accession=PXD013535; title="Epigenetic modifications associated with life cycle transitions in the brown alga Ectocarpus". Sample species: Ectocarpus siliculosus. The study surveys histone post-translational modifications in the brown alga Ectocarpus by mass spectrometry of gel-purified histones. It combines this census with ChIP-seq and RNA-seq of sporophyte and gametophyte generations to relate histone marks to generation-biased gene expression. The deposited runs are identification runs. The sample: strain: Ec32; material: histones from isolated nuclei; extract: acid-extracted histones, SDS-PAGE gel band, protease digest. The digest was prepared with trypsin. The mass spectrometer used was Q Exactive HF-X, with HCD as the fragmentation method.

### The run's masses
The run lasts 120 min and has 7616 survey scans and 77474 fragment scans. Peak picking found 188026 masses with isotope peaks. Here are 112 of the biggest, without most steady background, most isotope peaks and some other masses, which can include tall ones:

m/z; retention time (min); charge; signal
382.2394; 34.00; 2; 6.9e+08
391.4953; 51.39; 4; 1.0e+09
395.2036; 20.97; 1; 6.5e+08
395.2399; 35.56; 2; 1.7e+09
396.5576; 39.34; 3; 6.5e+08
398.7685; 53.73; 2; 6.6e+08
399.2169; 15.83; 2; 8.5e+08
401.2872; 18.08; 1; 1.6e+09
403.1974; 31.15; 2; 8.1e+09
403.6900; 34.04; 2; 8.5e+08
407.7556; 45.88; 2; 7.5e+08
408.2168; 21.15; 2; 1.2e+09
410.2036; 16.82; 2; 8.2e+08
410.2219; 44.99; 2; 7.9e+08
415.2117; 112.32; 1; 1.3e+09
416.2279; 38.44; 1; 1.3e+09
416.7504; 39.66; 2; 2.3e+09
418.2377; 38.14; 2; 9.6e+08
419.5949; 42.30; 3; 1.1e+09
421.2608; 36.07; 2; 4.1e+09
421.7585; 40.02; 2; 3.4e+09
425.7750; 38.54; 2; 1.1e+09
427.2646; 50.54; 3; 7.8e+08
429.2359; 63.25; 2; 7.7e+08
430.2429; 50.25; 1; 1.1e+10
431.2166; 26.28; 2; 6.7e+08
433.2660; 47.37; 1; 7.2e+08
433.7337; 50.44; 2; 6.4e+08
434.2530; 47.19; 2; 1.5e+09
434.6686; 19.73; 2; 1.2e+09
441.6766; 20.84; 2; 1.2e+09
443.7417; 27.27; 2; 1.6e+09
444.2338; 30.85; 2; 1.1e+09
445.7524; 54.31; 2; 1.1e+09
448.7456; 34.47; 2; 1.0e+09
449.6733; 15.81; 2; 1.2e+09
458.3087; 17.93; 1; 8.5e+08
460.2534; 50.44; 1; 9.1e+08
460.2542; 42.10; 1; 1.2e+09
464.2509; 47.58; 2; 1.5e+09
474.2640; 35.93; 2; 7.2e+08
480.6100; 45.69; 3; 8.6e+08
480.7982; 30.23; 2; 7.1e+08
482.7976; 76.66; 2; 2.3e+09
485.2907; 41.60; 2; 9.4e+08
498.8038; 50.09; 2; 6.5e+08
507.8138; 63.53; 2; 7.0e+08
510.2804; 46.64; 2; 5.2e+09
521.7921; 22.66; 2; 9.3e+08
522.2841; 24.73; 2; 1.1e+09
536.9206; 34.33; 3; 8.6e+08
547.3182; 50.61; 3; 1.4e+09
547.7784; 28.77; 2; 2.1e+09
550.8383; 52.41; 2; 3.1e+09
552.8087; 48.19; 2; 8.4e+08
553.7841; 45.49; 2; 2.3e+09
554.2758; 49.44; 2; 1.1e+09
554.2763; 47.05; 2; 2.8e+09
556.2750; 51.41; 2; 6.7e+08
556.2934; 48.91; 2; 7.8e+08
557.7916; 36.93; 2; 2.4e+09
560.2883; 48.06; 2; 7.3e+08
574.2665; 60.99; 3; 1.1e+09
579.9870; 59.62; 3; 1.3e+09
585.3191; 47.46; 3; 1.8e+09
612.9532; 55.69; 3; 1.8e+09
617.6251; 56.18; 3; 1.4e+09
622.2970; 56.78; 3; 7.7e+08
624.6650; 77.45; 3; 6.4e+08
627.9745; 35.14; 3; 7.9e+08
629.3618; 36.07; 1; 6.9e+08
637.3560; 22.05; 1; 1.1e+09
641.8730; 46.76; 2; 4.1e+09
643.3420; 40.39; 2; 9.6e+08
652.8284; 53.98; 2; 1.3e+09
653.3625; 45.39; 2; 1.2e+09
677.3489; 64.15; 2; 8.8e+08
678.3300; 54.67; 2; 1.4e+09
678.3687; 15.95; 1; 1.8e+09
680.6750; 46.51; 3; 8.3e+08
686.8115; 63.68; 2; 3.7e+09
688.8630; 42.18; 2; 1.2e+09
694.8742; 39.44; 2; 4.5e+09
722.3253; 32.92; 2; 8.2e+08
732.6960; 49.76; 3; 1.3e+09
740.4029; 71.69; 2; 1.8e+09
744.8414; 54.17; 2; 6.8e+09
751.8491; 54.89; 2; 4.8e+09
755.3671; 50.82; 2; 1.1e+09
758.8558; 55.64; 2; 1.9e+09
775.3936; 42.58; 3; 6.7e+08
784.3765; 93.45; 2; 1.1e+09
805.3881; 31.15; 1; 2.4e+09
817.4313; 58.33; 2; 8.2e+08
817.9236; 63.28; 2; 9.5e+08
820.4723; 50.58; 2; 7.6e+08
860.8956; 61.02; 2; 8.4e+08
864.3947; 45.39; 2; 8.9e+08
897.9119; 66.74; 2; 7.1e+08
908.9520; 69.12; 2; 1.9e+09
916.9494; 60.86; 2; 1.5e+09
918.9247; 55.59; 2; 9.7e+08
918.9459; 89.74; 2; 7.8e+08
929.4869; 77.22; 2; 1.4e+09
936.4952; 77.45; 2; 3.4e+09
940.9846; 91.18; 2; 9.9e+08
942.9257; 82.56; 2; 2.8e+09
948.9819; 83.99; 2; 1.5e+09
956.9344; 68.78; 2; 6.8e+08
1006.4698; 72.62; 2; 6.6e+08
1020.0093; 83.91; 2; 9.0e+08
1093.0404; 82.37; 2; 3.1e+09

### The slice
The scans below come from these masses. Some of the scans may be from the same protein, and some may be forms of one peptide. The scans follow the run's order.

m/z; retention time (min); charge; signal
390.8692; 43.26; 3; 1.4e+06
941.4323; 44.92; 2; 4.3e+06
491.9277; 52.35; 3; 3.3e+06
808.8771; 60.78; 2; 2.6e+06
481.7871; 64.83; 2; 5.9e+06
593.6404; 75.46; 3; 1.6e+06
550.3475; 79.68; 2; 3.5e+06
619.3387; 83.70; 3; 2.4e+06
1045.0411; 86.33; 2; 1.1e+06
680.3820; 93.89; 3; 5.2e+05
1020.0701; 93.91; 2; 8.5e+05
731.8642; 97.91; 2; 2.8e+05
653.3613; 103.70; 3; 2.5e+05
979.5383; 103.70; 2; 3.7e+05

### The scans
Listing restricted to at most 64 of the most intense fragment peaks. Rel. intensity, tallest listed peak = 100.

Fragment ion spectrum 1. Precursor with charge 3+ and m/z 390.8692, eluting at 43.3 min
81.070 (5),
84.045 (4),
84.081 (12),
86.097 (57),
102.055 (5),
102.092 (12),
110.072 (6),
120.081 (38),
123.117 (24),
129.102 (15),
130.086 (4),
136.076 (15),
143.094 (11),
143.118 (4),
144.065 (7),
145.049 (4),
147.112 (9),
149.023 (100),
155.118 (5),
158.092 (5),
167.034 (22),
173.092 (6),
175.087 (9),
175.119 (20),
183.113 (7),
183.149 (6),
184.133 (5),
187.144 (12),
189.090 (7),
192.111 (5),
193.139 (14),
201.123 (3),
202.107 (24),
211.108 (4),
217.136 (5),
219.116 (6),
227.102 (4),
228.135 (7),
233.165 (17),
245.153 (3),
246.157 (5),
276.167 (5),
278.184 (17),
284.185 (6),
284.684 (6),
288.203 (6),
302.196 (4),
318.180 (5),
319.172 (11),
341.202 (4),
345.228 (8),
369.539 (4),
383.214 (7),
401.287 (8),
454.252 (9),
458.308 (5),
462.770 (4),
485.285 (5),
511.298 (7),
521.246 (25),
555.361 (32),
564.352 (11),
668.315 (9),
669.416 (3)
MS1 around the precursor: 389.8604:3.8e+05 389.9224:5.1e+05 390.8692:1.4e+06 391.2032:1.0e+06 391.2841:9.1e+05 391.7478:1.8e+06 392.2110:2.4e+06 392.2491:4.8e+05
Top hit: M(ox)VLDELAHAR
Match confidence: 0.90
Competing matches: none found
Ion assignments:
81.070 (5) (none),
84.045 (4) (imm. E-H2O),
84.081 (12) (none),
86.097 (57) (imm. L/I),
102.055 (5) (imm. E),
102.092 (12) (none),
110.072 (6) (imm. H),
120.081 (38) (none),
123.117 (24) (none),
129.102 (15) (none),
130.086 (4) (none),
136.076 (15) (none),
143.094 (11) (none),
143.118 (4) (none),
144.065 (7) (none),
145.049 (4) (none),
147.112 (9) (none),
149.023 (100) (none),
155.118 (5) (none),
158.092 (5) (y1-NH3),
167.034 (22) (none),
173.092 (6) (none),
175.087 (9) (none),
175.119 (20) (y1),
183.113 (7) (b2-CH4SO),
183.149 (6) (none),
184.133 (5) (none),
187.144 (12) (none),
189.090 (7) (none),
192.111 (5) (y3^2+),
193.139 (14) (none),
201.123 (3) (none),
202.107 (24) (none),
211.108 (4) (none),
217.136 (5) (none),
219.116 (6) (a2),
227.102 (4) (none),
228.135 (7) (none),
233.165 (17) (none),
245.153 (3) (none),
246.157 (5) (y2),
276.167 (5) (none),
278.184 (17) (none),
284.185 (6) (none),
284.684 (6) (none),
288.203 (6) (none),
302.196 (4) (none),
318.180 (5) (none),
319.172 (11) (none),
341.202 (4) (none),
345.228 (8) (none),
369.539 (4) (precursor-CH4SO^3+),
383.214 (7) (y3),
401.287 (8) (none),
454.252 (9) (y4),
458.308 (5) (none),
462.770 (4) (none),
485.285 (5) (none),
511.298 (7) (none),
521.246 (25) (none),
555.361 (32) (none),
564.352 (11) (none),
668.315 (9) (none),
669.416 (3) (none)

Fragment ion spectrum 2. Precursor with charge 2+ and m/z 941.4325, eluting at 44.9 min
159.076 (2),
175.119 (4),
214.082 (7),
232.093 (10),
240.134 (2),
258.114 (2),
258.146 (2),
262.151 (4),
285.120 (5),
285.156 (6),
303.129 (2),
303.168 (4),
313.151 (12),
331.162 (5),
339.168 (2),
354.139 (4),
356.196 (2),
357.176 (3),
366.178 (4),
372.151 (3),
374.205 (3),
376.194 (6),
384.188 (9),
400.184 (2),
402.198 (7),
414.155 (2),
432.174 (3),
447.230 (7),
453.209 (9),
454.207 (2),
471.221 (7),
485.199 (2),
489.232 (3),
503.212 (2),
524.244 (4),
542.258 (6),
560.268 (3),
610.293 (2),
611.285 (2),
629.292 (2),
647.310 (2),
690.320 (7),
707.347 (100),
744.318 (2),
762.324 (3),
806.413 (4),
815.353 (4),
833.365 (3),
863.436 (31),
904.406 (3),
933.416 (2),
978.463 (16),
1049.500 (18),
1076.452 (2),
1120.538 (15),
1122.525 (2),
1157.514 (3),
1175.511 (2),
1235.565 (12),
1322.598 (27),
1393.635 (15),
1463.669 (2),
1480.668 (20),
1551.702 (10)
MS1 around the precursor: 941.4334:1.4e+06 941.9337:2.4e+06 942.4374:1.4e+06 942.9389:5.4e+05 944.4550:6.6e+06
Top hit: SGSVASASDAADGVPYANSR
Match confidence: 0.99
Competing matches: none found
Ion assignments:
159.076 (2) (AS internal),
175.119 (4) (y1),
214.082 (7) (b3-H2O),
232.093 (10) (b3),
240.134 (2) (SVA-H2O internal),
258.114 (2) (none),
258.146 (2) (SVA internal),
262.151 (4) (y2),
285.120 (5) (none),
285.156 (6) (none),
303.129 (2) (none),
303.168 (4) (a4),
313.151 (12) (b4-H2O),
331.162 (5) (b4),
339.168 (2) (none),
354.139 (4) (none),
356.196 (2) (none),
357.176 (3) (none),
366.178 (4) (none),
372.151 (3) (none),
374.205 (3) (a5),
376.194 (6) (y3),
384.188 (9) (b5-H2O),
400.184 (2) (none),
402.198 (7) (b5),
414.155 (2) (none),
432.174 (3) (none),
447.230 (7) (y4),
453.209 (9) (none),
454.207 (2) (none),
471.221 (7) (b6-H2O),
485.199 (2) (none),
489.232 (3) (b6),
503.212 (2) (none),
524.244 (4) (none),
542.258 (6) (b7-H2O),
560.268 (3) (b7),
610.293 (2) (y5),
611.285 (2) (none),
629.292 (2) (b8-H2O),
647.310 (2) (none),
690.320 (7) (y6-NH3),
707.347 (100) (y6),
744.318 (2) (b9-H2O),
762.324 (3) (b9),
806.413 (4) (y7),
815.353 (4) (b10-H2O),
833.365 (3) (b10),
863.436 (31) (y8),
904.406 (3) (b11),
933.416 (2) (none),
978.463 (16) (y9),
1049.500 (18) (y10),
1076.452 (2) (b13),
1120.538 (15) (y11),
1122.525 (2) (none),
1157.514 (3) (b14-H2O),
1175.511 (2) (b14),
1235.565 (12) (y12),
1322.598 (27) (y13),
1393.635 (15) (y14),
1463.669 (2) (none),
1480.668 (20) (y15),
1551.702 (10) (y16)

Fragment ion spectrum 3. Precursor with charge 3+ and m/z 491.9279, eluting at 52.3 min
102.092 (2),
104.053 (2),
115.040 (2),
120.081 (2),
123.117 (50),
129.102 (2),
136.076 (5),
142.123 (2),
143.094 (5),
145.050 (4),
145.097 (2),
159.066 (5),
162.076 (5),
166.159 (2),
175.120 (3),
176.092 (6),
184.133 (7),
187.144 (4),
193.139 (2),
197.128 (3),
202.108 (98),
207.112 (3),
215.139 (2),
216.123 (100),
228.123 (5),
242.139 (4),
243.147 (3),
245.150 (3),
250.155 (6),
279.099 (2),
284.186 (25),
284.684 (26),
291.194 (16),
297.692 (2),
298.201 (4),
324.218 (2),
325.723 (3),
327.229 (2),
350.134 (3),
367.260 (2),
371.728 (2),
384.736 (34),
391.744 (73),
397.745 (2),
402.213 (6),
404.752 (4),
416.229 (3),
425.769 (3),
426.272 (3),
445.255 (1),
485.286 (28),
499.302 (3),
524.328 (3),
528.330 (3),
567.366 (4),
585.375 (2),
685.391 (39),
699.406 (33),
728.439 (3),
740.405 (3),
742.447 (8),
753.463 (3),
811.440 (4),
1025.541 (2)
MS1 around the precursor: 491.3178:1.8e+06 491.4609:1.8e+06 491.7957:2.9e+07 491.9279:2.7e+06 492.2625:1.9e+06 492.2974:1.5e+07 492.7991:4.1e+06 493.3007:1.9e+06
Top hit: LTAYDVATDHVIR
Match confidence: 0.90
Competing matches: none found
Ion assignments:
102.092 (2) (none),
104.053 (2) (none),
115.040 (2) (none),
120.081 (2) (none),
123.117 (50) (none),
129.102 (2) (none),
136.076 (5) (imm. Y),
142.123 (2) (none),
143.094 (5) (none),
145.050 (4) (none),
145.097 (2) (none),
159.066 (5) (none),
162.076 (5) (none),
166.159 (2) (none),
175.120 (3) (y1),
176.092 (6) (none),
184.133 (7) (none),
187.144 (4) (a2),
193.139 (2) (none),
197.128 (3) (b2-H2O),
202.108 (98) (none),
207.112 (3) (none),
215.139 (2) (b2),
216.123 (100) (none),
228.123 (5) (none),
242.139 (4) (none),
243.147 (3) (none),
245.150 (3) (none),
250.155 (6) (none),
279.099 (2) (none),
284.186 (25) (none),
284.684 (26) (none),
291.194 (16) (none),
297.692 (2) (none),
298.201 (4) (none),
324.218 (2) (none),
325.723 (3) (none),
327.229 (2) (none),
350.134 (3) (none),
367.260 (2) (none),
371.728 (2) (none),
384.736 (34) (none),
391.744 (73) (none),
397.745 (2) (none),
402.213 (6) (none),
404.752 (4) (none),
416.229 (3) (none),
425.769 (3) (none),
426.272 (3) (none),
445.255 (1) (none),
485.286 (28) (none),
499.302 (3) (none),
524.328 (3) (y4),
528.330 (3) (none),
567.366 (4) (none),
585.375 (2) (none),
685.391 (39) (none),
699.406 (33) (none),
728.439 (3) (none),
740.405 (3) (y6),
742.447 (8) (none),
753.463 (3) (none),
811.440 (4) (y7),
1025.541 (2) (y9)

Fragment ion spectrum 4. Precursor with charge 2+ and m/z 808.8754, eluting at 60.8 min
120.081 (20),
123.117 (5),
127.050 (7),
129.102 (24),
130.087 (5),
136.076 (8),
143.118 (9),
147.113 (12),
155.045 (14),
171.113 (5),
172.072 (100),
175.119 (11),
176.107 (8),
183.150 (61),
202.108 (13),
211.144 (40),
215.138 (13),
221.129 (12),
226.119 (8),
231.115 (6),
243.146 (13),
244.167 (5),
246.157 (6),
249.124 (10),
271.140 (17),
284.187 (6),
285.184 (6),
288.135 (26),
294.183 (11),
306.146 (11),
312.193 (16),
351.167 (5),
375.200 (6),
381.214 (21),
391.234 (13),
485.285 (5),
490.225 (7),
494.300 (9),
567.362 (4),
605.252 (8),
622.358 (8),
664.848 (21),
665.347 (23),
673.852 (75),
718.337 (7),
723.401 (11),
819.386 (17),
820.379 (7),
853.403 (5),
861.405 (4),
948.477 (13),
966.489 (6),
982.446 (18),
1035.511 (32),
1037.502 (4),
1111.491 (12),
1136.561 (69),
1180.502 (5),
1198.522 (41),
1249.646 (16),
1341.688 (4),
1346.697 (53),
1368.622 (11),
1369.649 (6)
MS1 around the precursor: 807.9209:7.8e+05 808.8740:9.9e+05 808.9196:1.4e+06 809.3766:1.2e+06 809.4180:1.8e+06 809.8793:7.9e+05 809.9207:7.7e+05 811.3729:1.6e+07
Top hit: FTGISEYTIDDEAR
Match confidence: 0.99
Competing matches: none found
Ion assignments:
120.081 (20) (imm. F),
123.117 (5) (none),
127.050 (7) (none),
129.102 (24) (none),
130.087 (5) (none),
136.076 (8) (imm. Y),
143.118 (9) (none),
147.113 (12) (none),
155.045 (14) (none),
171.113 (5) (none),
172.072 (100) (none),
175.119 (11) (y1),
176.107 (8) (none),
183.150 (61) (none),
202.108 (13) (none),
211.144 (40) (none),
215.138 (13) (none),
221.129 (12) (a2),
226.119 (8) (none),
231.115 (6) (b2-H2O),
243.146 (13) (none),
244.167 (5) (none),
246.157 (6) (y2),
249.124 (10) (b2),
271.140 (17) (none),
284.187 (6) (none),
285.184 (6) (none),
288.135 (26) (b3-H2O),
294.183 (11) (none),
306.146 (11) (b3),
312.193 (16) (none),
351.167 (5) (none),
375.200 (6) (y3),
381.214 (21) (none),
391.234 (13) (none),
485.285 (5) (none),
490.225 (7) (y4),
494.300 (9) (none),
567.362 (4) (none),
605.252 (8) (y5),
622.358 (8) (none),
664.848 (21) (none),
665.347 (23) (none),
673.852 (75) (none),
718.337 (7) (y6),
723.401 (11) (none),
819.386 (17) (y7),
820.379 (7) (none),
853.403 (5) (none),
861.405 (4) (none),
948.477 (13) (none),
966.489 (6) (none),
982.446 (18) (y8),
1035.511 (32) (none),
1037.502 (4) (none),
1111.491 (12) (y9),
1136.561 (69) (none),
1180.502 (5) (y10-H2O),
1198.522 (41) (y10),
1249.646 (16) (none),
1341.688 (4) (none),
1346.697 (53) (none),
1368.622 (11) (y12),
1369.649 (6) (none)

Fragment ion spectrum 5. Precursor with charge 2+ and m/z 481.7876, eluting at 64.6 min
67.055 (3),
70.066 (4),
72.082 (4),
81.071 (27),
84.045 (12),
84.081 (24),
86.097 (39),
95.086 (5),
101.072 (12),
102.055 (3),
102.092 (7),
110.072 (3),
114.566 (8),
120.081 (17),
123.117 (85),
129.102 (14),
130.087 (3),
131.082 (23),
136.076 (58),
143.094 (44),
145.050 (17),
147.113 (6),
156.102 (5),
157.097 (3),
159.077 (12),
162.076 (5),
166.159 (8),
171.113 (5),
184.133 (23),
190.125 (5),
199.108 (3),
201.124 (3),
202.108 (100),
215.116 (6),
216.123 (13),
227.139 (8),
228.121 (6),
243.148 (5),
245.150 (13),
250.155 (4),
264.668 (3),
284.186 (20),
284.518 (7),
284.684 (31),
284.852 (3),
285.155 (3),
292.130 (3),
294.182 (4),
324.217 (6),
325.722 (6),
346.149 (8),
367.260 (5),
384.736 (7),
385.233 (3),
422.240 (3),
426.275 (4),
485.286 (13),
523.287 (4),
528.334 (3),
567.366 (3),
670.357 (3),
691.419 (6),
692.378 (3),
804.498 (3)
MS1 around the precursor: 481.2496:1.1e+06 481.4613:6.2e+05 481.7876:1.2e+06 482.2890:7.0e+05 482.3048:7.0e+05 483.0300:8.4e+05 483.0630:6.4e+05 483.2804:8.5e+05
Top hit: SALGNILFK
Match confidence: 0.50
Competing matches: none found
Ion assignments:
67.055 (3) (none),
70.066 (4) (none),
72.082 (4) (none),
81.071 (27) (none),
84.045 (12) (none),
84.081 (24) (imm. K-NH3),
86.097 (39) (imm. L/I),
95.086 (5) (none),
101.072 (12) (none),
102.055 (3) (none),
102.092 (7) (none),
110.072 (3) (none),
114.566 (8) (none),
120.081 (17) (imm. F),
123.117 (85) (none),
129.102 (14) (y1-H2O),
130.087 (3) (y1-NH3),
131.082 (23) (a2),
136.076 (58) (none),
143.094 (44) (none),
145.050 (17) (none),
147.113 (6) (y1),
156.102 (5) (none),
157.097 (3) (none),
159.077 (12) (b2),
162.076 (5) (none),
166.159 (8) (none),
171.113 (5) (none),
184.133 (23) (none),
190.125 (5) (none),
199.108 (3) (none),
201.124 (3) (none),
202.108 (100) (none),
215.116 (6) (none),
216.123 (13) (none),
227.139 (8) (none),
228.121 (6) (none),
243.148 (5) (none),
245.150 (13) (none),
250.155 (4) (none),
264.668 (3) (none),
284.186 (20) (none),
284.518 (7) (none),
284.684 (31) (none),
284.852 (3) (none),
285.155 (3) (none),
292.130 (3) (none),
294.182 (4) (y2),
324.217 (6) (none),
325.722 (6) (none),
346.149 (8) (none),
367.260 (5) (none),
384.736 (7) (none),
385.233 (3) (none),
422.240 (3) (none),
426.275 (4) (none),
485.286 (13) (none),
523.287 (4) (none),
528.334 (3) (none),
567.366 (3) (none),
670.357 (3) (none),
691.419 (6) (y6),
692.378 (3) (none),
804.498 (3) (y7)

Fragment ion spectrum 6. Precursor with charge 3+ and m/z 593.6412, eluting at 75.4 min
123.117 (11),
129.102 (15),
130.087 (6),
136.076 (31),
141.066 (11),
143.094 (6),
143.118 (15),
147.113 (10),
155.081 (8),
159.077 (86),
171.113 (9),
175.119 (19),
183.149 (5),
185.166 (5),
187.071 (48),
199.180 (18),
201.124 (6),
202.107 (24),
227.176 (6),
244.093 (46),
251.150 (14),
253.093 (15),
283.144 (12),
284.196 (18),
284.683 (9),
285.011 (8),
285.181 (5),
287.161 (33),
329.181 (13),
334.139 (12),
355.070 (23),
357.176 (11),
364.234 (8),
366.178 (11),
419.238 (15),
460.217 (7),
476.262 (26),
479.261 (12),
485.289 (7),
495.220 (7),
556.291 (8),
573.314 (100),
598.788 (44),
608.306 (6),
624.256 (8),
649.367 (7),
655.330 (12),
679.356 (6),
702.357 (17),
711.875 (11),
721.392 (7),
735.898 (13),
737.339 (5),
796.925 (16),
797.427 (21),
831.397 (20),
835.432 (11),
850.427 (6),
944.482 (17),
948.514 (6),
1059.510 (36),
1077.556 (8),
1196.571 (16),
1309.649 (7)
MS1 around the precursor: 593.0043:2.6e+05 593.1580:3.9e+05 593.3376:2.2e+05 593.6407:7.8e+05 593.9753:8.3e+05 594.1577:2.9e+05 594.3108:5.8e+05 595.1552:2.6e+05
Top hit: DAGIILHDIEEPGPFR
Match confidence: 0.99
Competing matches: none found
Ion assignments:
123.117 (11) (none),
129.102 (15) (none),
130.087 (6) (none),
136.076 (31) (none),
141.066 (11) (none),
143.094 (6) (none),
143.118 (15) (GI-CO internal),
147.113 (10) (none),
155.081 (8) (PG internal),
159.077 (86) (a2),
171.113 (9) (GI internal),
175.119 (19) (y1),
183.149 (5) (none),
185.166 (5) (none),
187.071 (48) (b2),
199.180 (18) (II-CO internal),
201.124 (6) (none),
202.107 (24) (none),
227.176 (6) (II internal),
244.093 (46) (b3),
251.150 (14) (LH internal),
253.093 (15) (HD internal),
283.144 (12) (none),
284.196 (18) (GII internal),
284.683 (9) (none),
285.011 (8) (none),
285.181 (5) (none),
287.161 (33) (y5^2+),
329.181 (13) (a4),
334.139 (12) (none),
355.070 (23) (none),
357.176 (11) (b4),
364.234 (8) (ILH internal),
366.178 (11) (LHD internal),
419.238 (15) (y3),
460.217 (7) (none),
476.262 (26) (y4),
479.261 (12) (ILHD internal),
485.289 (7) (none),
495.220 (7) (HDIE internal),
556.291 (8) (y5-NH3),
573.314 (100) (y5),
598.788 (44) (y10^2+),
608.306 (6) (none),
624.256 (8) (none),
649.367 (7) (none),
655.330 (12) (y11^2+),
679.356 (6) (none),
702.357 (17) (y6),
711.875 (11) (y12^2+),
721.392 (7) (none),
735.898 (13) (none),
737.339 (5) (none),
796.925 (16) (y14^2+),
797.427 (21) (y14^2+ isotope),
831.397 (20) (y7),
835.432 (11) (b8),
850.427 (6) (none),
944.482 (17) (y8),
948.514 (6) (b9),
1059.510 (36) (y9),
1077.556 (8) (b10),
1196.571 (16) (y10),
1309.649 (7) (y11)

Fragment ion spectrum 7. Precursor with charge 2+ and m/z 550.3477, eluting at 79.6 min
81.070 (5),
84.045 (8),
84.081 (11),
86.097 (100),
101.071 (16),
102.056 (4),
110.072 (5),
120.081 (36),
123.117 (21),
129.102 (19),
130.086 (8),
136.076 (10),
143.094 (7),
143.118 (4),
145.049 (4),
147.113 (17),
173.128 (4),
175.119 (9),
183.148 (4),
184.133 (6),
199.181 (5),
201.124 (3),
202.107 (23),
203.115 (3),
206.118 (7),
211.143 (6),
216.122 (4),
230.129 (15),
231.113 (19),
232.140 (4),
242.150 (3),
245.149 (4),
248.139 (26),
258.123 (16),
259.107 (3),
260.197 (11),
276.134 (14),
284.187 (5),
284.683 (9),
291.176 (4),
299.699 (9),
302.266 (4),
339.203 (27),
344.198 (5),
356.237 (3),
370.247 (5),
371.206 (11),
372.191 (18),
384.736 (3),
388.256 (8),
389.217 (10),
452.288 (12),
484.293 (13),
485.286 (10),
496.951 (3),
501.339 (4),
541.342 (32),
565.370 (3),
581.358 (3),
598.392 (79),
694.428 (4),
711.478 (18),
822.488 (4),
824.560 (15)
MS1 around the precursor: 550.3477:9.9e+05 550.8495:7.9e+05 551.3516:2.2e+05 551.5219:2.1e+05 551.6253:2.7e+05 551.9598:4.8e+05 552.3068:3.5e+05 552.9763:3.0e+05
Top hit: QFLLPLQLK
Match confidence: 0.99
Competing matches: none found
Ion assignments:
81.070 (5) (none),
84.045 (8) (imm. Q-NH3),
84.081 (11) (imm. K-NH3),
86.097 (100) (imm. L/I),
101.071 (16) (a1),
102.056 (4) (none),
110.072 (5) (none),
120.081 (36) (imm. F),
123.117 (21) (none),
129.102 (19) (y1-H2O),
130.086 (8) (y1-NH3),
136.076 (10) (none),
143.094 (7) (none),
143.118 (4) (none),
145.049 (4) (none),
147.113 (17) (y1),
173.128 (4) (none),
175.119 (9) (none),
183.148 (4) (LP-CO internal),
184.133 (6) (none),
199.181 (5) (none),
201.124 (3) (none),
202.107 (23) (none),
203.115 (3) (none),
206.118 (7) (none),
211.143 (6) (LP internal),
216.122 (4) (none),
230.129 (15) (none),
231.113 (19) (none),
232.140 (4) (none),
242.150 (3) (LQ internal),
245.149 (4) (none),
248.139 (26) (a2),
258.123 (16) (b2-H2O),
259.107 (3) (b2-NH3),
260.197 (11) (y2),
276.134 (14) (b2),
284.187 (5) (none),
284.683 (9) (none),
291.176 (4) (none),
299.699 (9) (y5^2+),
302.266 (4) (none),
339.203 (27) (PLQ internal),
344.198 (5) (none),
356.237 (3) (y6^2+),
370.247 (5) (y3-H2O),
371.206 (11) (b3-H2O),
372.191 (18) (b3-NH3),
384.736 (3) (none),
388.256 (8) (y3),
389.217 (10) (b3),
452.288 (12) (LPLQ internal),
484.293 (13) (b4-H2O),
485.286 (10) (none),
496.951 (3) (none),
501.339 (4) (y4),
541.342 (32) (precursor-H2O^2+),
565.370 (3) (none),
581.358 (3) (none),
598.392 (79) (y5),
694.428 (4) (b6-H2O),
711.478 (18) (y6),
822.488 (4) (b7-H2O),
824.560 (15) (y7)

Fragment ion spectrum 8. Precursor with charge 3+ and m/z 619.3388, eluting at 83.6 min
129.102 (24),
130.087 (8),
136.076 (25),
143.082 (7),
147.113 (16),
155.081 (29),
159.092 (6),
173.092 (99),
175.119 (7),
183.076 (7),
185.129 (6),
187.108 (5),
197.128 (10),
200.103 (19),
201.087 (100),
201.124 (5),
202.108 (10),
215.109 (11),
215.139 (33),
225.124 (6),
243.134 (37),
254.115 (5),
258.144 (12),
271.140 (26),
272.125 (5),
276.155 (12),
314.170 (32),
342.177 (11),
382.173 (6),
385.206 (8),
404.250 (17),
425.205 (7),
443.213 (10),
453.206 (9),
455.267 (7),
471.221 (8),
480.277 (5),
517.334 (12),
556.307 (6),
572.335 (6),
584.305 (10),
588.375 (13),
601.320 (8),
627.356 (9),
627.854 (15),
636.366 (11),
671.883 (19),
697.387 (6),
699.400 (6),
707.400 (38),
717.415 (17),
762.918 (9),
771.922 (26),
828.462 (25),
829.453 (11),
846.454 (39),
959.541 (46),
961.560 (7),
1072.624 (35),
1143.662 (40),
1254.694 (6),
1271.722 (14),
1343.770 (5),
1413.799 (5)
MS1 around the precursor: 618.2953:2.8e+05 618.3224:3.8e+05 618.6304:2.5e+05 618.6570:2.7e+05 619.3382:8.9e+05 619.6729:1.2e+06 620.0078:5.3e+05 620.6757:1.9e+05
Top hit: AELEAAQALLEEALKEK
Match confidence: 0.99
Competing matches: none found
Ion assignments:
129.102 (24) (y1-H2O),
130.087 (8) (y1-NH3),
136.076 (25) (none),
143.082 (7) (AA internal),
147.113 (16) (y1),
155.081 (29) (none),
159.092 (6) (none),
173.092 (99) (a2),
175.119 (7) (none),
183.076 (7) (b2-H2O),
185.129 (6) (AL internal),
187.108 (5) (none),
197.128 (10) (none),
200.103 (19) (AQ internal),
201.087 (100) (b2),
201.124 (5) (none),
202.108 (10) (none),
215.109 (11) (none),
215.139 (33) (EL-CO internal),
225.124 (6) (EL-H2O internal),
243.134 (37) (EL internal),
254.115 (5) (EAA-H2O internal),
258.144 (12) (y2-H2O),
271.140 (26) (AAQ internal),
272.125 (5) (EAA internal),
276.155 (12) (y2),
314.170 (32) (b3),
342.177 (11) (AAQA internal),
382.173 (6) (none),
385.206 (8) (LEAA internal),
404.250 (17) (y3),
425.205 (7) (b4-H2O),
443.213 (10) (b4),
453.206 (9) (none),
455.267 (7) (none),
471.221 (8) (none),
480.277 (5) (y8^2+),
517.334 (12) (y4),
556.307 (6) (none),
572.335 (6) (y10^2+),
584.305 (10) (none),
588.375 (13) (y5),
601.320 (8) (none),
627.356 (9) (y11-H2O^2+),
627.854 (15) (y11-NH3^2+),
636.366 (11) (y11^2+),
671.883 (19) (y12^2+),
697.387 (6) (none),
699.400 (6) (y6-H2O),
707.400 (38) (y13^2+),
717.415 (17) (y6),
762.918 (9) (y14-H2O^2+),
771.922 (26) (y14^2+),
828.462 (25) (y15^2+),
829.453 (11) (none),
846.454 (39) (y7),
959.541 (46) (y8),
961.560 (7) (none),
1072.624 (35) (y9),
1143.662 (40) (y10),
1254.694 (6) (y11-NH3),
1271.722 (14) (y11),
1343.770 (5) (none),
1413.799 (5) (y13)

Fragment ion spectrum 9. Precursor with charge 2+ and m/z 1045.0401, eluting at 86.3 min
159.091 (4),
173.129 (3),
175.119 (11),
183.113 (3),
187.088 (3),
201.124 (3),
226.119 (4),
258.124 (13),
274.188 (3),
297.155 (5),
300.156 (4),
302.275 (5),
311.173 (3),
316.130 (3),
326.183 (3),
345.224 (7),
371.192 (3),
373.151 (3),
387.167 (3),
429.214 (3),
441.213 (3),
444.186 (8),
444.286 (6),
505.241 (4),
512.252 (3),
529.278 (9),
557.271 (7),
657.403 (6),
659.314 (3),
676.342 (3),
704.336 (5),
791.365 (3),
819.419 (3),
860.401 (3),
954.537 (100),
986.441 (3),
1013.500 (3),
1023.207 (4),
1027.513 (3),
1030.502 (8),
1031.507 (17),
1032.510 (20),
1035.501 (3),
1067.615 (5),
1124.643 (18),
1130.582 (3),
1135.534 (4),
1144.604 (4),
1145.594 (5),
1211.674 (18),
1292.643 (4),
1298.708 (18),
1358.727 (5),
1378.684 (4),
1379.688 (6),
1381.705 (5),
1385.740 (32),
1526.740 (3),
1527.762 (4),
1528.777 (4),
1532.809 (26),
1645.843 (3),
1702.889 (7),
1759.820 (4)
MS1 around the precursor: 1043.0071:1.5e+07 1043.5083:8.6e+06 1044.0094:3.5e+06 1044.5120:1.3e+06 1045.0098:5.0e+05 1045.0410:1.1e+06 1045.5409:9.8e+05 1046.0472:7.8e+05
Top hit: AWEGLFSSSGIPAENVVAVR
Match confidence: 0.99
Competing matches: none found
Ion assignments:
159.091 (4) (imm. W),
173.129 (3) (none),
175.119 (11) (y1),
183.113 (3) (none),
187.088 (3) (none),
201.124 (3) (none),
226.119 (4) (none),
258.124 (13) (b2),
274.188 (3) (y2),
297.155 (5) (none),
300.156 (4) (EGL internal),
302.275 (5) (none),
311.173 (3) (none),
316.130 (3) (WE internal),
326.183 (3) (none),
345.224 (7) (y3),
371.192 (3) (none),
373.151 (3) (WEG internal),
387.167 (3) (b3),
429.214 (3) (none),
441.213 (3) (none),
444.186 (8) (b4),
444.286 (6) (y4),
505.241 (4) (none),
512.252 (3) (none),
529.278 (9) (a5),
557.271 (7) (b5),
657.403 (6) (y6),
659.314 (3) (none),
676.342 (3) (a6),
704.336 (5) (b6),
791.365 (3) (b7),
819.419 (3) (none),
860.401 (3) (b8-H2O),
954.537 (100) (y9),
986.441 (3) (none),
1013.500 (3) (none),
1023.207 (4) (none),
1027.513 (3) (none),
1030.502 (8) (none),
1031.507 (17) (none),
1032.510 (20) (none),
1035.501 (3) (none),
1067.615 (5) (y10),
1124.643 (18) (y11),
1130.582 (3) (none),
1135.534 (4) (b11),
1144.604 (4) (none),
1145.594 (5) (none),
1211.674 (18) (y12),
1292.643 (4) (none),
1298.708 (18) (y13),
1358.727 (5) (none),
1378.684 (4) (none),
1379.688 (6) (none),
1381.705 (5) (none),
1385.740 (32) (y14),
1526.740 (3) (none),
1527.762 (4) (none),
1528.777 (4) (none),
1532.809 (26) (y15),
1645.843 (3) (none),
1702.889 (7) (y17),
1759.820 (4) (none)

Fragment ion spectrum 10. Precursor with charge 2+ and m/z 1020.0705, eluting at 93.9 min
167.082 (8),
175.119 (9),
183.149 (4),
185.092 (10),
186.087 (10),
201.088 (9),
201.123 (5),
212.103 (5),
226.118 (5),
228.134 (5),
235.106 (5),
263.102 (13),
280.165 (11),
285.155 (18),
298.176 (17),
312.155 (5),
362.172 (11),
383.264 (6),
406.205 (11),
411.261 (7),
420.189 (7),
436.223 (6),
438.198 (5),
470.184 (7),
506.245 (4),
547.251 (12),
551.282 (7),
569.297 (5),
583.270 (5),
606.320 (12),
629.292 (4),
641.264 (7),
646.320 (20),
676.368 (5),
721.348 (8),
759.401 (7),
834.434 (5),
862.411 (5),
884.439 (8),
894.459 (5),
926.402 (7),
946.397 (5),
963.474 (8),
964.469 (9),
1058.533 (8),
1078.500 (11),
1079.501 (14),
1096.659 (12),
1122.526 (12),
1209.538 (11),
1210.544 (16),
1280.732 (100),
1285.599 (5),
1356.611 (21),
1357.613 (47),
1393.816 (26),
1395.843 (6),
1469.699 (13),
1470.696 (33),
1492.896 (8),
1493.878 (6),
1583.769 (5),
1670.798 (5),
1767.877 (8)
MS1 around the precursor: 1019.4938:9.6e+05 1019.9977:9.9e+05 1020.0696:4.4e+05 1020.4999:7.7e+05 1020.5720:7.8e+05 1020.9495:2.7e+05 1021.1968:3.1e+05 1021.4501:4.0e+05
Top hit: DFVGQVLPSPAGAATGGLLLR
Match confidence: 0.90
Competing matches: none found
Ion assignments:
167.082 (8) (none),
175.119 (9) (y1),
183.149 (4) (none),
185.092 (10) (none),
186.087 (10) (none),
201.088 (9) (none),
201.123 (5) (none),
212.103 (5) (none),
226.118 (5) (PAG internal),
228.134 (5) (GGL internal),
235.106 (5) (a2),
263.102 (13) (b2),
280.165 (11) (LPS-H2O internal),
285.155 (18) (VGQ internal),
298.176 (17) (LPS internal),
312.155 (5) (none),
362.172 (11) (b3),
383.264 (6) (none),
406.205 (11) (none),
411.261 (7) (none),
420.189 (7) (none),
436.223 (6) (none),
438.198 (5) (none),
470.184 (7) (none),
506.245 (4) (none),
547.251 (12) (b5),
551.282 (7) (none),
569.297 (5) (none),
583.270 (5) (none),
606.320 (12) (none),
629.292 (4) (b6-NH3),
641.264 (7) (none),
646.320 (20) (b6),
676.368 (5) (none),
721.348 (8) (none),
759.401 (7) (b7),
834.434 (5) (none),
862.411 (5) (none),
884.439 (8) (none),
894.459 (5) (none),
926.402 (7) (none),
946.397 (5) (none),
963.474 (8) (none),
964.469 (9) (none),
1058.533 (8) (none),
1078.500 (11) (none),
1079.501 (14) (none),
1096.659 (12) (none),
1122.526 (12) (none),
1209.538 (11) (none),
1210.544 (16) (none),
1280.732 (100) (y14),
1285.599 (5) (none),
1356.611 (21) (none),
1357.613 (47) (none),
1393.816 (26) (y15),
1395.843 (6) (none),
1469.699 (13) (none),
1470.696 (33) (none),
1492.896 (8) (y16),
1493.878 (6) (none),
1583.769 (5) (none),
1670.798 (5) (none),
1767.877 (8) (none)
Probable co-eluting peptide: EAAPSIIFMDEIDSIGSSR (2+, m/z 1019.50): b2 (201.088), y4 (406.205), y6 (606.320), y7 (721.348), y8 (834.434), y9 (963.474), y10 (1078.500), y11 (1209.538), y12 (1356.611), y13 (1469.699)

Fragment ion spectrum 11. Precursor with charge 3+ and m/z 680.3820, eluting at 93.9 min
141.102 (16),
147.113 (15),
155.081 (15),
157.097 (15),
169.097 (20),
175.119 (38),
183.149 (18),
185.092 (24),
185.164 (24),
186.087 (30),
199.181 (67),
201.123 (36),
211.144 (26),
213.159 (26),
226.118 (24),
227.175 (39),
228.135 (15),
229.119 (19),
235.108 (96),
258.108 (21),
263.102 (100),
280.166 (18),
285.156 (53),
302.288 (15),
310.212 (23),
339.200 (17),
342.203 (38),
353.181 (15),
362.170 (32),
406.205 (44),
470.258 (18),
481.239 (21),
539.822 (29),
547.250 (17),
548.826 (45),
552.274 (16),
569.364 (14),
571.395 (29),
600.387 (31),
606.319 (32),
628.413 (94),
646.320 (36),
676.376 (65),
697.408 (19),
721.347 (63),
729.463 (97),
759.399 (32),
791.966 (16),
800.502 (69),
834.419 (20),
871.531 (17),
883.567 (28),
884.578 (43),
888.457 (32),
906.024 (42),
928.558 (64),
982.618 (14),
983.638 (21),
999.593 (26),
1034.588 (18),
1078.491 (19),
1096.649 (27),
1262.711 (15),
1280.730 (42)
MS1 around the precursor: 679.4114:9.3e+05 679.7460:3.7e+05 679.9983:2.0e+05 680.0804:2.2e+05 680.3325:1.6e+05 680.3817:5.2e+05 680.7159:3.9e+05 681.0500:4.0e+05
Same neutral mass as scan 10, in a different charge state and at about the same time. Shared peaks include that scan's b2, b3, b5, b6, b7, y1 and y14.
Top hit: DFVGQVLPSPAGAATGGLLLR
Match confidence: 0.99
Competing matches: none found
Ion assignments:
141.102 (16) (PA-CO internal),
147.113 (15) (none),
155.081 (15) (none),
157.097 (15) (VG internal),
169.097 (20) (PA internal),
175.119 (38) (y1),
183.149 (18) (LP-CO internal),
185.092 (24) (PS internal),
185.164 (24) (VL-CO internal),
186.087 (30) (GQ internal),
199.181 (67) (LL-CO internal),
201.123 (36) (none),
211.144 (26) (LP internal),
213.159 (26) (VL internal),
226.118 (24) (PAG internal),
227.175 (39) (LL internal),
228.135 (15) (QV internal),
229.119 (19) (none),
235.108 (96) (a2),
258.108 (21) (none),
263.102 (100) (b2),
280.166 (18) (none),
285.156 (53) (VGQ internal),
302.288 (15) (none),
310.212 (23) (VLP internal),
339.200 (17) (none),
342.203 (38) (none),
353.181 (15) (PSPA internal),
362.170 (32) (b3),
406.205 (44) (none),
470.258 (18) (none),
481.239 (21) (PSPAGA internal),
539.822 (29) (y12-H2O^2+),
547.250 (17) (b5),
548.826 (45) (y12^2+),
552.274 (16) (none),
569.364 (14) (none),
571.395 (29) (y5),
600.387 (31) (none),
606.319 (32) (none),
628.413 (94) (y6),
646.320 (36) (b6),
676.376 (65) (none),
697.408 (19) (y15^2+),
721.347 (63) (none),
729.463 (97) (y7),
759.399 (32) (b7),
791.966 (16) (none),
800.502 (69) (y8),
834.419 (20) (none),
871.531 (17) (y9),
883.567 (28) (none),
884.578 (43) (none),
888.457 (32) (none),
906.024 (42) (none),
928.558 (64) (y10),
982.618 (14) (none),
983.638 (21) (none),
999.593 (26) (y11),
1034.588 (18) (none),
1078.491 (19) (none),
1096.649 (27) (y12),
1262.711 (15) (y14-H2O),
1280.730 (42) (y14)

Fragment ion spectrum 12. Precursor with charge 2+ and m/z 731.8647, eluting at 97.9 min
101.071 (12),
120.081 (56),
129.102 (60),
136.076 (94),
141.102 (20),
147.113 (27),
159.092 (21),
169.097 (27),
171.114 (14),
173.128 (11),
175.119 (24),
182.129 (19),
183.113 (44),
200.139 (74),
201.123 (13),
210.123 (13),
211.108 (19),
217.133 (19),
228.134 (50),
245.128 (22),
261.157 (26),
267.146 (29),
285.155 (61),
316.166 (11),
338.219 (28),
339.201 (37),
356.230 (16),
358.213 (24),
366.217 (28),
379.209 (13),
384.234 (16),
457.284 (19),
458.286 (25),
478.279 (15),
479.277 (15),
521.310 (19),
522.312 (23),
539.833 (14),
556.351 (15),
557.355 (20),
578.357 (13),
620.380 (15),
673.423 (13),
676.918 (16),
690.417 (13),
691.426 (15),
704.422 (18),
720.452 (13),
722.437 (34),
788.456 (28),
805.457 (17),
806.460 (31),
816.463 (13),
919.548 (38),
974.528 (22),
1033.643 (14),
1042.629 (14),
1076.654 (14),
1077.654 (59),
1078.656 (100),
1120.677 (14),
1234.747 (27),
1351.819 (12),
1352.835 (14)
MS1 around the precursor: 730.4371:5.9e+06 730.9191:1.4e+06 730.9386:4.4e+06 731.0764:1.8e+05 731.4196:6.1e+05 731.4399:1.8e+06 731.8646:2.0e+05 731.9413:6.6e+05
Top hit: (pyro)-QVDYWDSINLVK
Match confidence: 0.90
Competing matches: none found
Ion assignments:
101.071 (12) (imm. Q),
120.081 (56) (none),
129.102 (60) (y1-H2O),
136.076 (94) (imm. Y),
141.102 (20) (none),
147.113 (27) (y1),
159.092 (21) (imm. W),
169.097 (27) (none),
171.114 (14) (none),
173.128 (11) (none),
175.119 (24) (none),
182.129 (19) (none),
183.113 (44) (a2),
200.139 (74) (none),
201.123 (13) (none),
210.123 (13) (none),
211.108 (19) (b2),
217.133 (19) (none),
228.134 (50) (none),
245.128 (22) (none),
261.157 (26) (none),
267.146 (29) (none),
285.155 (61) (none),
316.166 (11) (none),
338.219 (28) (none),
339.201 (37) (none),
356.230 (16) (none),
358.213 (24) (none),
366.217 (28) (none),
379.209 (13) (none),
384.234 (16) (none),
457.284 (19) (none),
458.286 (25) (none),
478.279 (15) (none),
479.277 (15) (none),
521.310 (19) (none),
522.312 (23) (none),
539.833 (14) (none),
556.351 (15) (none),
557.355 (20) (none),
578.357 (13) (none),
620.380 (15) (none),
673.423 (13) (y6),
676.918 (16) (none),
690.417 (13) (none),
691.426 (15) (none),
704.422 (18) (none),
720.452 (13) (none),
722.437 (34) (none),
788.456 (28) (y7),
805.457 (17) (none),
806.460 (31) (none),
816.463 (13) (none),
919.548 (38) (none),
974.528 (22) (y8),
1033.643 (14) (none),
1042.629 (14) (none),
1076.654 (14) (none),
1077.654 (59) (none),
1078.656 (100) (none),
1120.677 (14) (none),
1234.747 (27) (none),
1351.819 (12) (none),
1352.835 (14) (none)
Probable co-eluting peptide: LGGNSLLDLVVFGR (2+, m/z 730.42): b2 (171.114), y1 (175.119), b3 (228.134), y3 (379.209), y4 (478.279), y7 (805.457)

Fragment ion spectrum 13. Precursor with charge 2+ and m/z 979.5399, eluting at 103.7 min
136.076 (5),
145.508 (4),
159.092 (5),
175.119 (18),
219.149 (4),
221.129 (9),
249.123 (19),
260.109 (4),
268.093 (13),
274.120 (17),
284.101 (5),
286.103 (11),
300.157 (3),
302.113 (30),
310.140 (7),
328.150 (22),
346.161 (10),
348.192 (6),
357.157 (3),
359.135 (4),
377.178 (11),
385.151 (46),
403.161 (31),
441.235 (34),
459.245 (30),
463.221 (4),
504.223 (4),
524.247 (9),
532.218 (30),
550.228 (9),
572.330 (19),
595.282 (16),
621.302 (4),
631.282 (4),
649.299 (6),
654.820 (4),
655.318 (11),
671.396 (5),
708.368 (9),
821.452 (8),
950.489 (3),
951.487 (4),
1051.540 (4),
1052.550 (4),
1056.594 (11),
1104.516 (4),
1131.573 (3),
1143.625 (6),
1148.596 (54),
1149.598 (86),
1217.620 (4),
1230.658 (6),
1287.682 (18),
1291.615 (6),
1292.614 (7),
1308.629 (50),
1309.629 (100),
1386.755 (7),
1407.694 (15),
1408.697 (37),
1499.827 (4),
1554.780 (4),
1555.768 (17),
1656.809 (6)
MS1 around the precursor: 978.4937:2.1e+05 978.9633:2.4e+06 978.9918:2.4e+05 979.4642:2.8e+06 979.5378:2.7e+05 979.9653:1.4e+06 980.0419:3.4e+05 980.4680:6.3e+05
Top hit: (ac)-TTTLLVGSSPDALATELVK
Match confidence: 0.90
Competing matches: none found
Ion assignments:
136.076 (5) (none),
145.508 (4) (none),
159.092 (5) (none),
175.119 (18) (none),
219.149 (4) (none),
221.129 (9) (none),
249.123 (19) (none),
260.109 (4) (none),
268.093 (13) (none),
274.120 (17) (none),
284.101 (5) (none),
286.103 (11) (none),
300.157 (3) (none),
302.113 (30) (none),
310.140 (7) (none),
328.150 (22) (b3-H2O),
346.161 (10) (b3),
348.192 (6) (none),
357.157 (3) (none),
359.135 (4) (none),
377.178 (11) (none),
385.151 (46) (none),
403.161 (31) (none),
441.235 (34) (b4-H2O),
459.245 (30) (b4),
463.221 (4) (none),
504.223 (4) (none),
524.247 (9) (none),
532.218 (30) (none),
550.228 (9) (none),
572.330 (19) (b5),
595.282 (16) (none),
621.302 (4) (none),
631.282 (4) (none),
649.299 (6) (none),
654.820 (4) (none),
655.318 (11) (none),
671.396 (5) (b6),
708.368 (9) (none),
821.452 (8) (none),
950.489 (3) (none),
951.487 (4) (none),
1051.540 (4) (none),
1052.550 (4) (none),
1056.594 (11) (y10),
1104.516 (4) (none),
1131.573 (3) (none),
1143.625 (6) (y11),
1148.596 (54) (none),
1149.598 (86) (none),
1217.620 (4) (none),
1230.658 (6) (y12),
1287.682 (18) (y13),
1291.615 (6) (none),
1292.614 (7) (none),
1308.629 (50) (none),
1309.629 (100) (none),
1386.755 (7) (y14),
1407.694 (15) (none),
1408.697 (37) (none),
1499.827 (4) (y15),
1554.780 (4) (none),
1555.768 (17) (none),
1656.809 (6) (none)
Probable co-eluting peptide: DWTFVC(cam)PTEIIAFSDR (2+, m/z 978.96): y1 (175.119), b2 (302.113), y3 (377.178), b3 (403.161), y4 (524.247), b4 (550.228), y5 (595.282), b5 (649.299), y6 (708.368), y7 (821.452), y8 (950.489), y9 (1051.540), y10 (1148.596), y11 (1308.629), y12 (1407.694)

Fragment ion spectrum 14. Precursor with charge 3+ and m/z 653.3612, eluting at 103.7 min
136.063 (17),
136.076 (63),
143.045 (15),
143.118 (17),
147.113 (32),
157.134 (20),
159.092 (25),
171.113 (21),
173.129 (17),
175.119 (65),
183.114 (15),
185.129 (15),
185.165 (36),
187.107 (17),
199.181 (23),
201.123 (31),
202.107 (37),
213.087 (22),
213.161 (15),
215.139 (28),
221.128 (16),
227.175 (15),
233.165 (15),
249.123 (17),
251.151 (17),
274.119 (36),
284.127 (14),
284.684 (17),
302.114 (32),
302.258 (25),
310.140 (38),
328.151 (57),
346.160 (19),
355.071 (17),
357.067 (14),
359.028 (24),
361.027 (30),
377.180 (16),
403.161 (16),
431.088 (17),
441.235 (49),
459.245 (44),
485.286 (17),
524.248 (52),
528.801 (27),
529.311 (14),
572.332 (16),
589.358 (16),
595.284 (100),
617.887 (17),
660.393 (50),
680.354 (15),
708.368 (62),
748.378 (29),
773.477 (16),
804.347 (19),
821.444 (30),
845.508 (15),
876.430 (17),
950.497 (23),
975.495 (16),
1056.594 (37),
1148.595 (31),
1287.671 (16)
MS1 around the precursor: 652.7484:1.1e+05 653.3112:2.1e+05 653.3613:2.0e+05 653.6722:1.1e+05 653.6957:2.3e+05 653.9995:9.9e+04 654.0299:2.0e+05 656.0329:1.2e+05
The same neutral mass as scan 13, in a different charge state and at about the same time. Recurring here: that scan's b3, b4, b5, y10 and y13.
Top hit: (ac)-TTTLLVGSSPDALATELVK
Match confidence: 0.99
Competing matches: none found
Ion assignments:
136.063 (17) (none),
136.076 (63) (none),
143.045 (15) (none),
143.118 (17) (none),
147.113 (32) (y1),
157.134 (20) (none),
159.092 (25) (none),
171.113 (21) (none),
173.129 (17) (none),
175.119 (65) (none),
183.114 (15) (none),
185.129 (15) (none),
185.165 (36) (none),
187.107 (17) (none),
199.181 (23) (none),
201.123 (31) (none),
202.107 (37) (none),
213.087 (22) (none),
213.161 (15) (none),
215.139 (28) (none),
221.128 (16) (none),
227.175 (15) (none),
233.165 (15) (none),
249.123 (17) (none),
251.151 (17) (none),
274.119 (36) (none),
284.127 (14) (none),
284.684 (17) (none),
302.114 (32) (none),
302.258 (25) (none),
310.140 (38) (none),
328.151 (57) (b3-H2O),
346.160 (19) (b3),
355.071 (17) (none),
357.067 (14) (none),
359.028 (24) (none),
361.027 (30) (none),
377.180 (16) (none),
403.161 (16) (none),
431.088 (17) (none),
441.235 (49) (b4-H2O),
459.245 (44) (b4),
485.286 (17) (none),
524.248 (52) (none),
528.801 (27) (y10^2+),
529.311 (14) (none),
572.332 (16) (b5),
589.358 (16) (y5),
595.284 (100) (none),
617.887 (17) (none),
660.393 (50) (y6),
680.354 (15) (none),
708.368 (62) (none),
748.378 (29) (none),
773.477 (16) (y7),
804.347 (19) (none),
821.444 (30) (none),
845.508 (15) (none),
876.430 (17) (none),
950.497 (23) (none),
975.495 (16) (none),
1056.594 (37) (y10),
1148.595 (31) (none),
1287.671 (16) (y13)

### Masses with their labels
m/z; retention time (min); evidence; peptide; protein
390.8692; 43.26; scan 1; M(ox)VLDELAHAR; DRBM domain-containing protein (D7G3I5)
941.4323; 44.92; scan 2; SGSVASASDAADGVPYANSR; DRBM domain-containing protein (D7G3I5)
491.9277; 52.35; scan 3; LTAYDVATDHVIR; Uncharacterized protein (D7FP01)
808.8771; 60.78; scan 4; FTGISEYTIDDEAR; SOUL heme-binding protein-like (D7G9H5)
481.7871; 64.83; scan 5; SALGNILFK (only a guess); SOUL heme-binding protein-like (D7G9H5), if the peptide is right
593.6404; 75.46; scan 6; DAGIILHDIEEPGPFR; SOUL heme-binding protein-like (D7G9H5)
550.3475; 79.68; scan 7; QFLLPLQLK; Uncharacterized protein (D7FP01)
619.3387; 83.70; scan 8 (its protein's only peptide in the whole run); AELEAAQALLEEALKEK; Uncharacterized protein (D8LGX5) (rests on one peptide)
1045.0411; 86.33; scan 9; AWEGLFSSSGIPAENVVAVR; 6-phosphogluconolactonase (D8LJ68)
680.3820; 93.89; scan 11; DFVGQVLPSPAGAATGGLLLR; SOUL heme-binding protein-like (D7G9H5)
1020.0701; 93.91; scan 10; DFVGQVLPSPAGAATGGLLLR; SOUL heme-binding protein-like (D7G9H5)
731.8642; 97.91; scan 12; (pyro)-QVDYWDSINLVK; SOUL heme-binding protein-like (D7G9H5)
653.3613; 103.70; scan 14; (ac)-TTTLLVGSSPDALATELVK; 6-phosphogluconolactonase (D8LJ68)
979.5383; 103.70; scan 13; (ac)-TTTLLVGSSPDALATELVK; 6-phosphogluconolactonase (D8LJ68)

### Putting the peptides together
- Scans 1 and 2: 2 peptides of DRBM domain-containing protein (Esi_0051_0073, D7G3I5). These scans cover residues 688-707 and 838-847 of its 1414 residues.
- Scans 3 and 7: 2 peptides of Uncharacterized protein (Esi_0183_0067, D7FP01). These scans cover residues 121-142 of its 156 residues.
- Scans 4, 6, 10, 11 and 12: 4 peptides of SOUL heme-binding protein-like (Esi_0098_0068, D7G9H5). These scans cover residues 72-87, 109-122, 126-137 and 151-171 of its 248 residues. Scan 5 may belong here too.
- Scans 9, 13 and 14: 2 peptides of 6-phosphogluconolactonase (Esi_0024_0099, D8LJ68). These scans cover residues 2-20 and 84-103 of its 275 residues.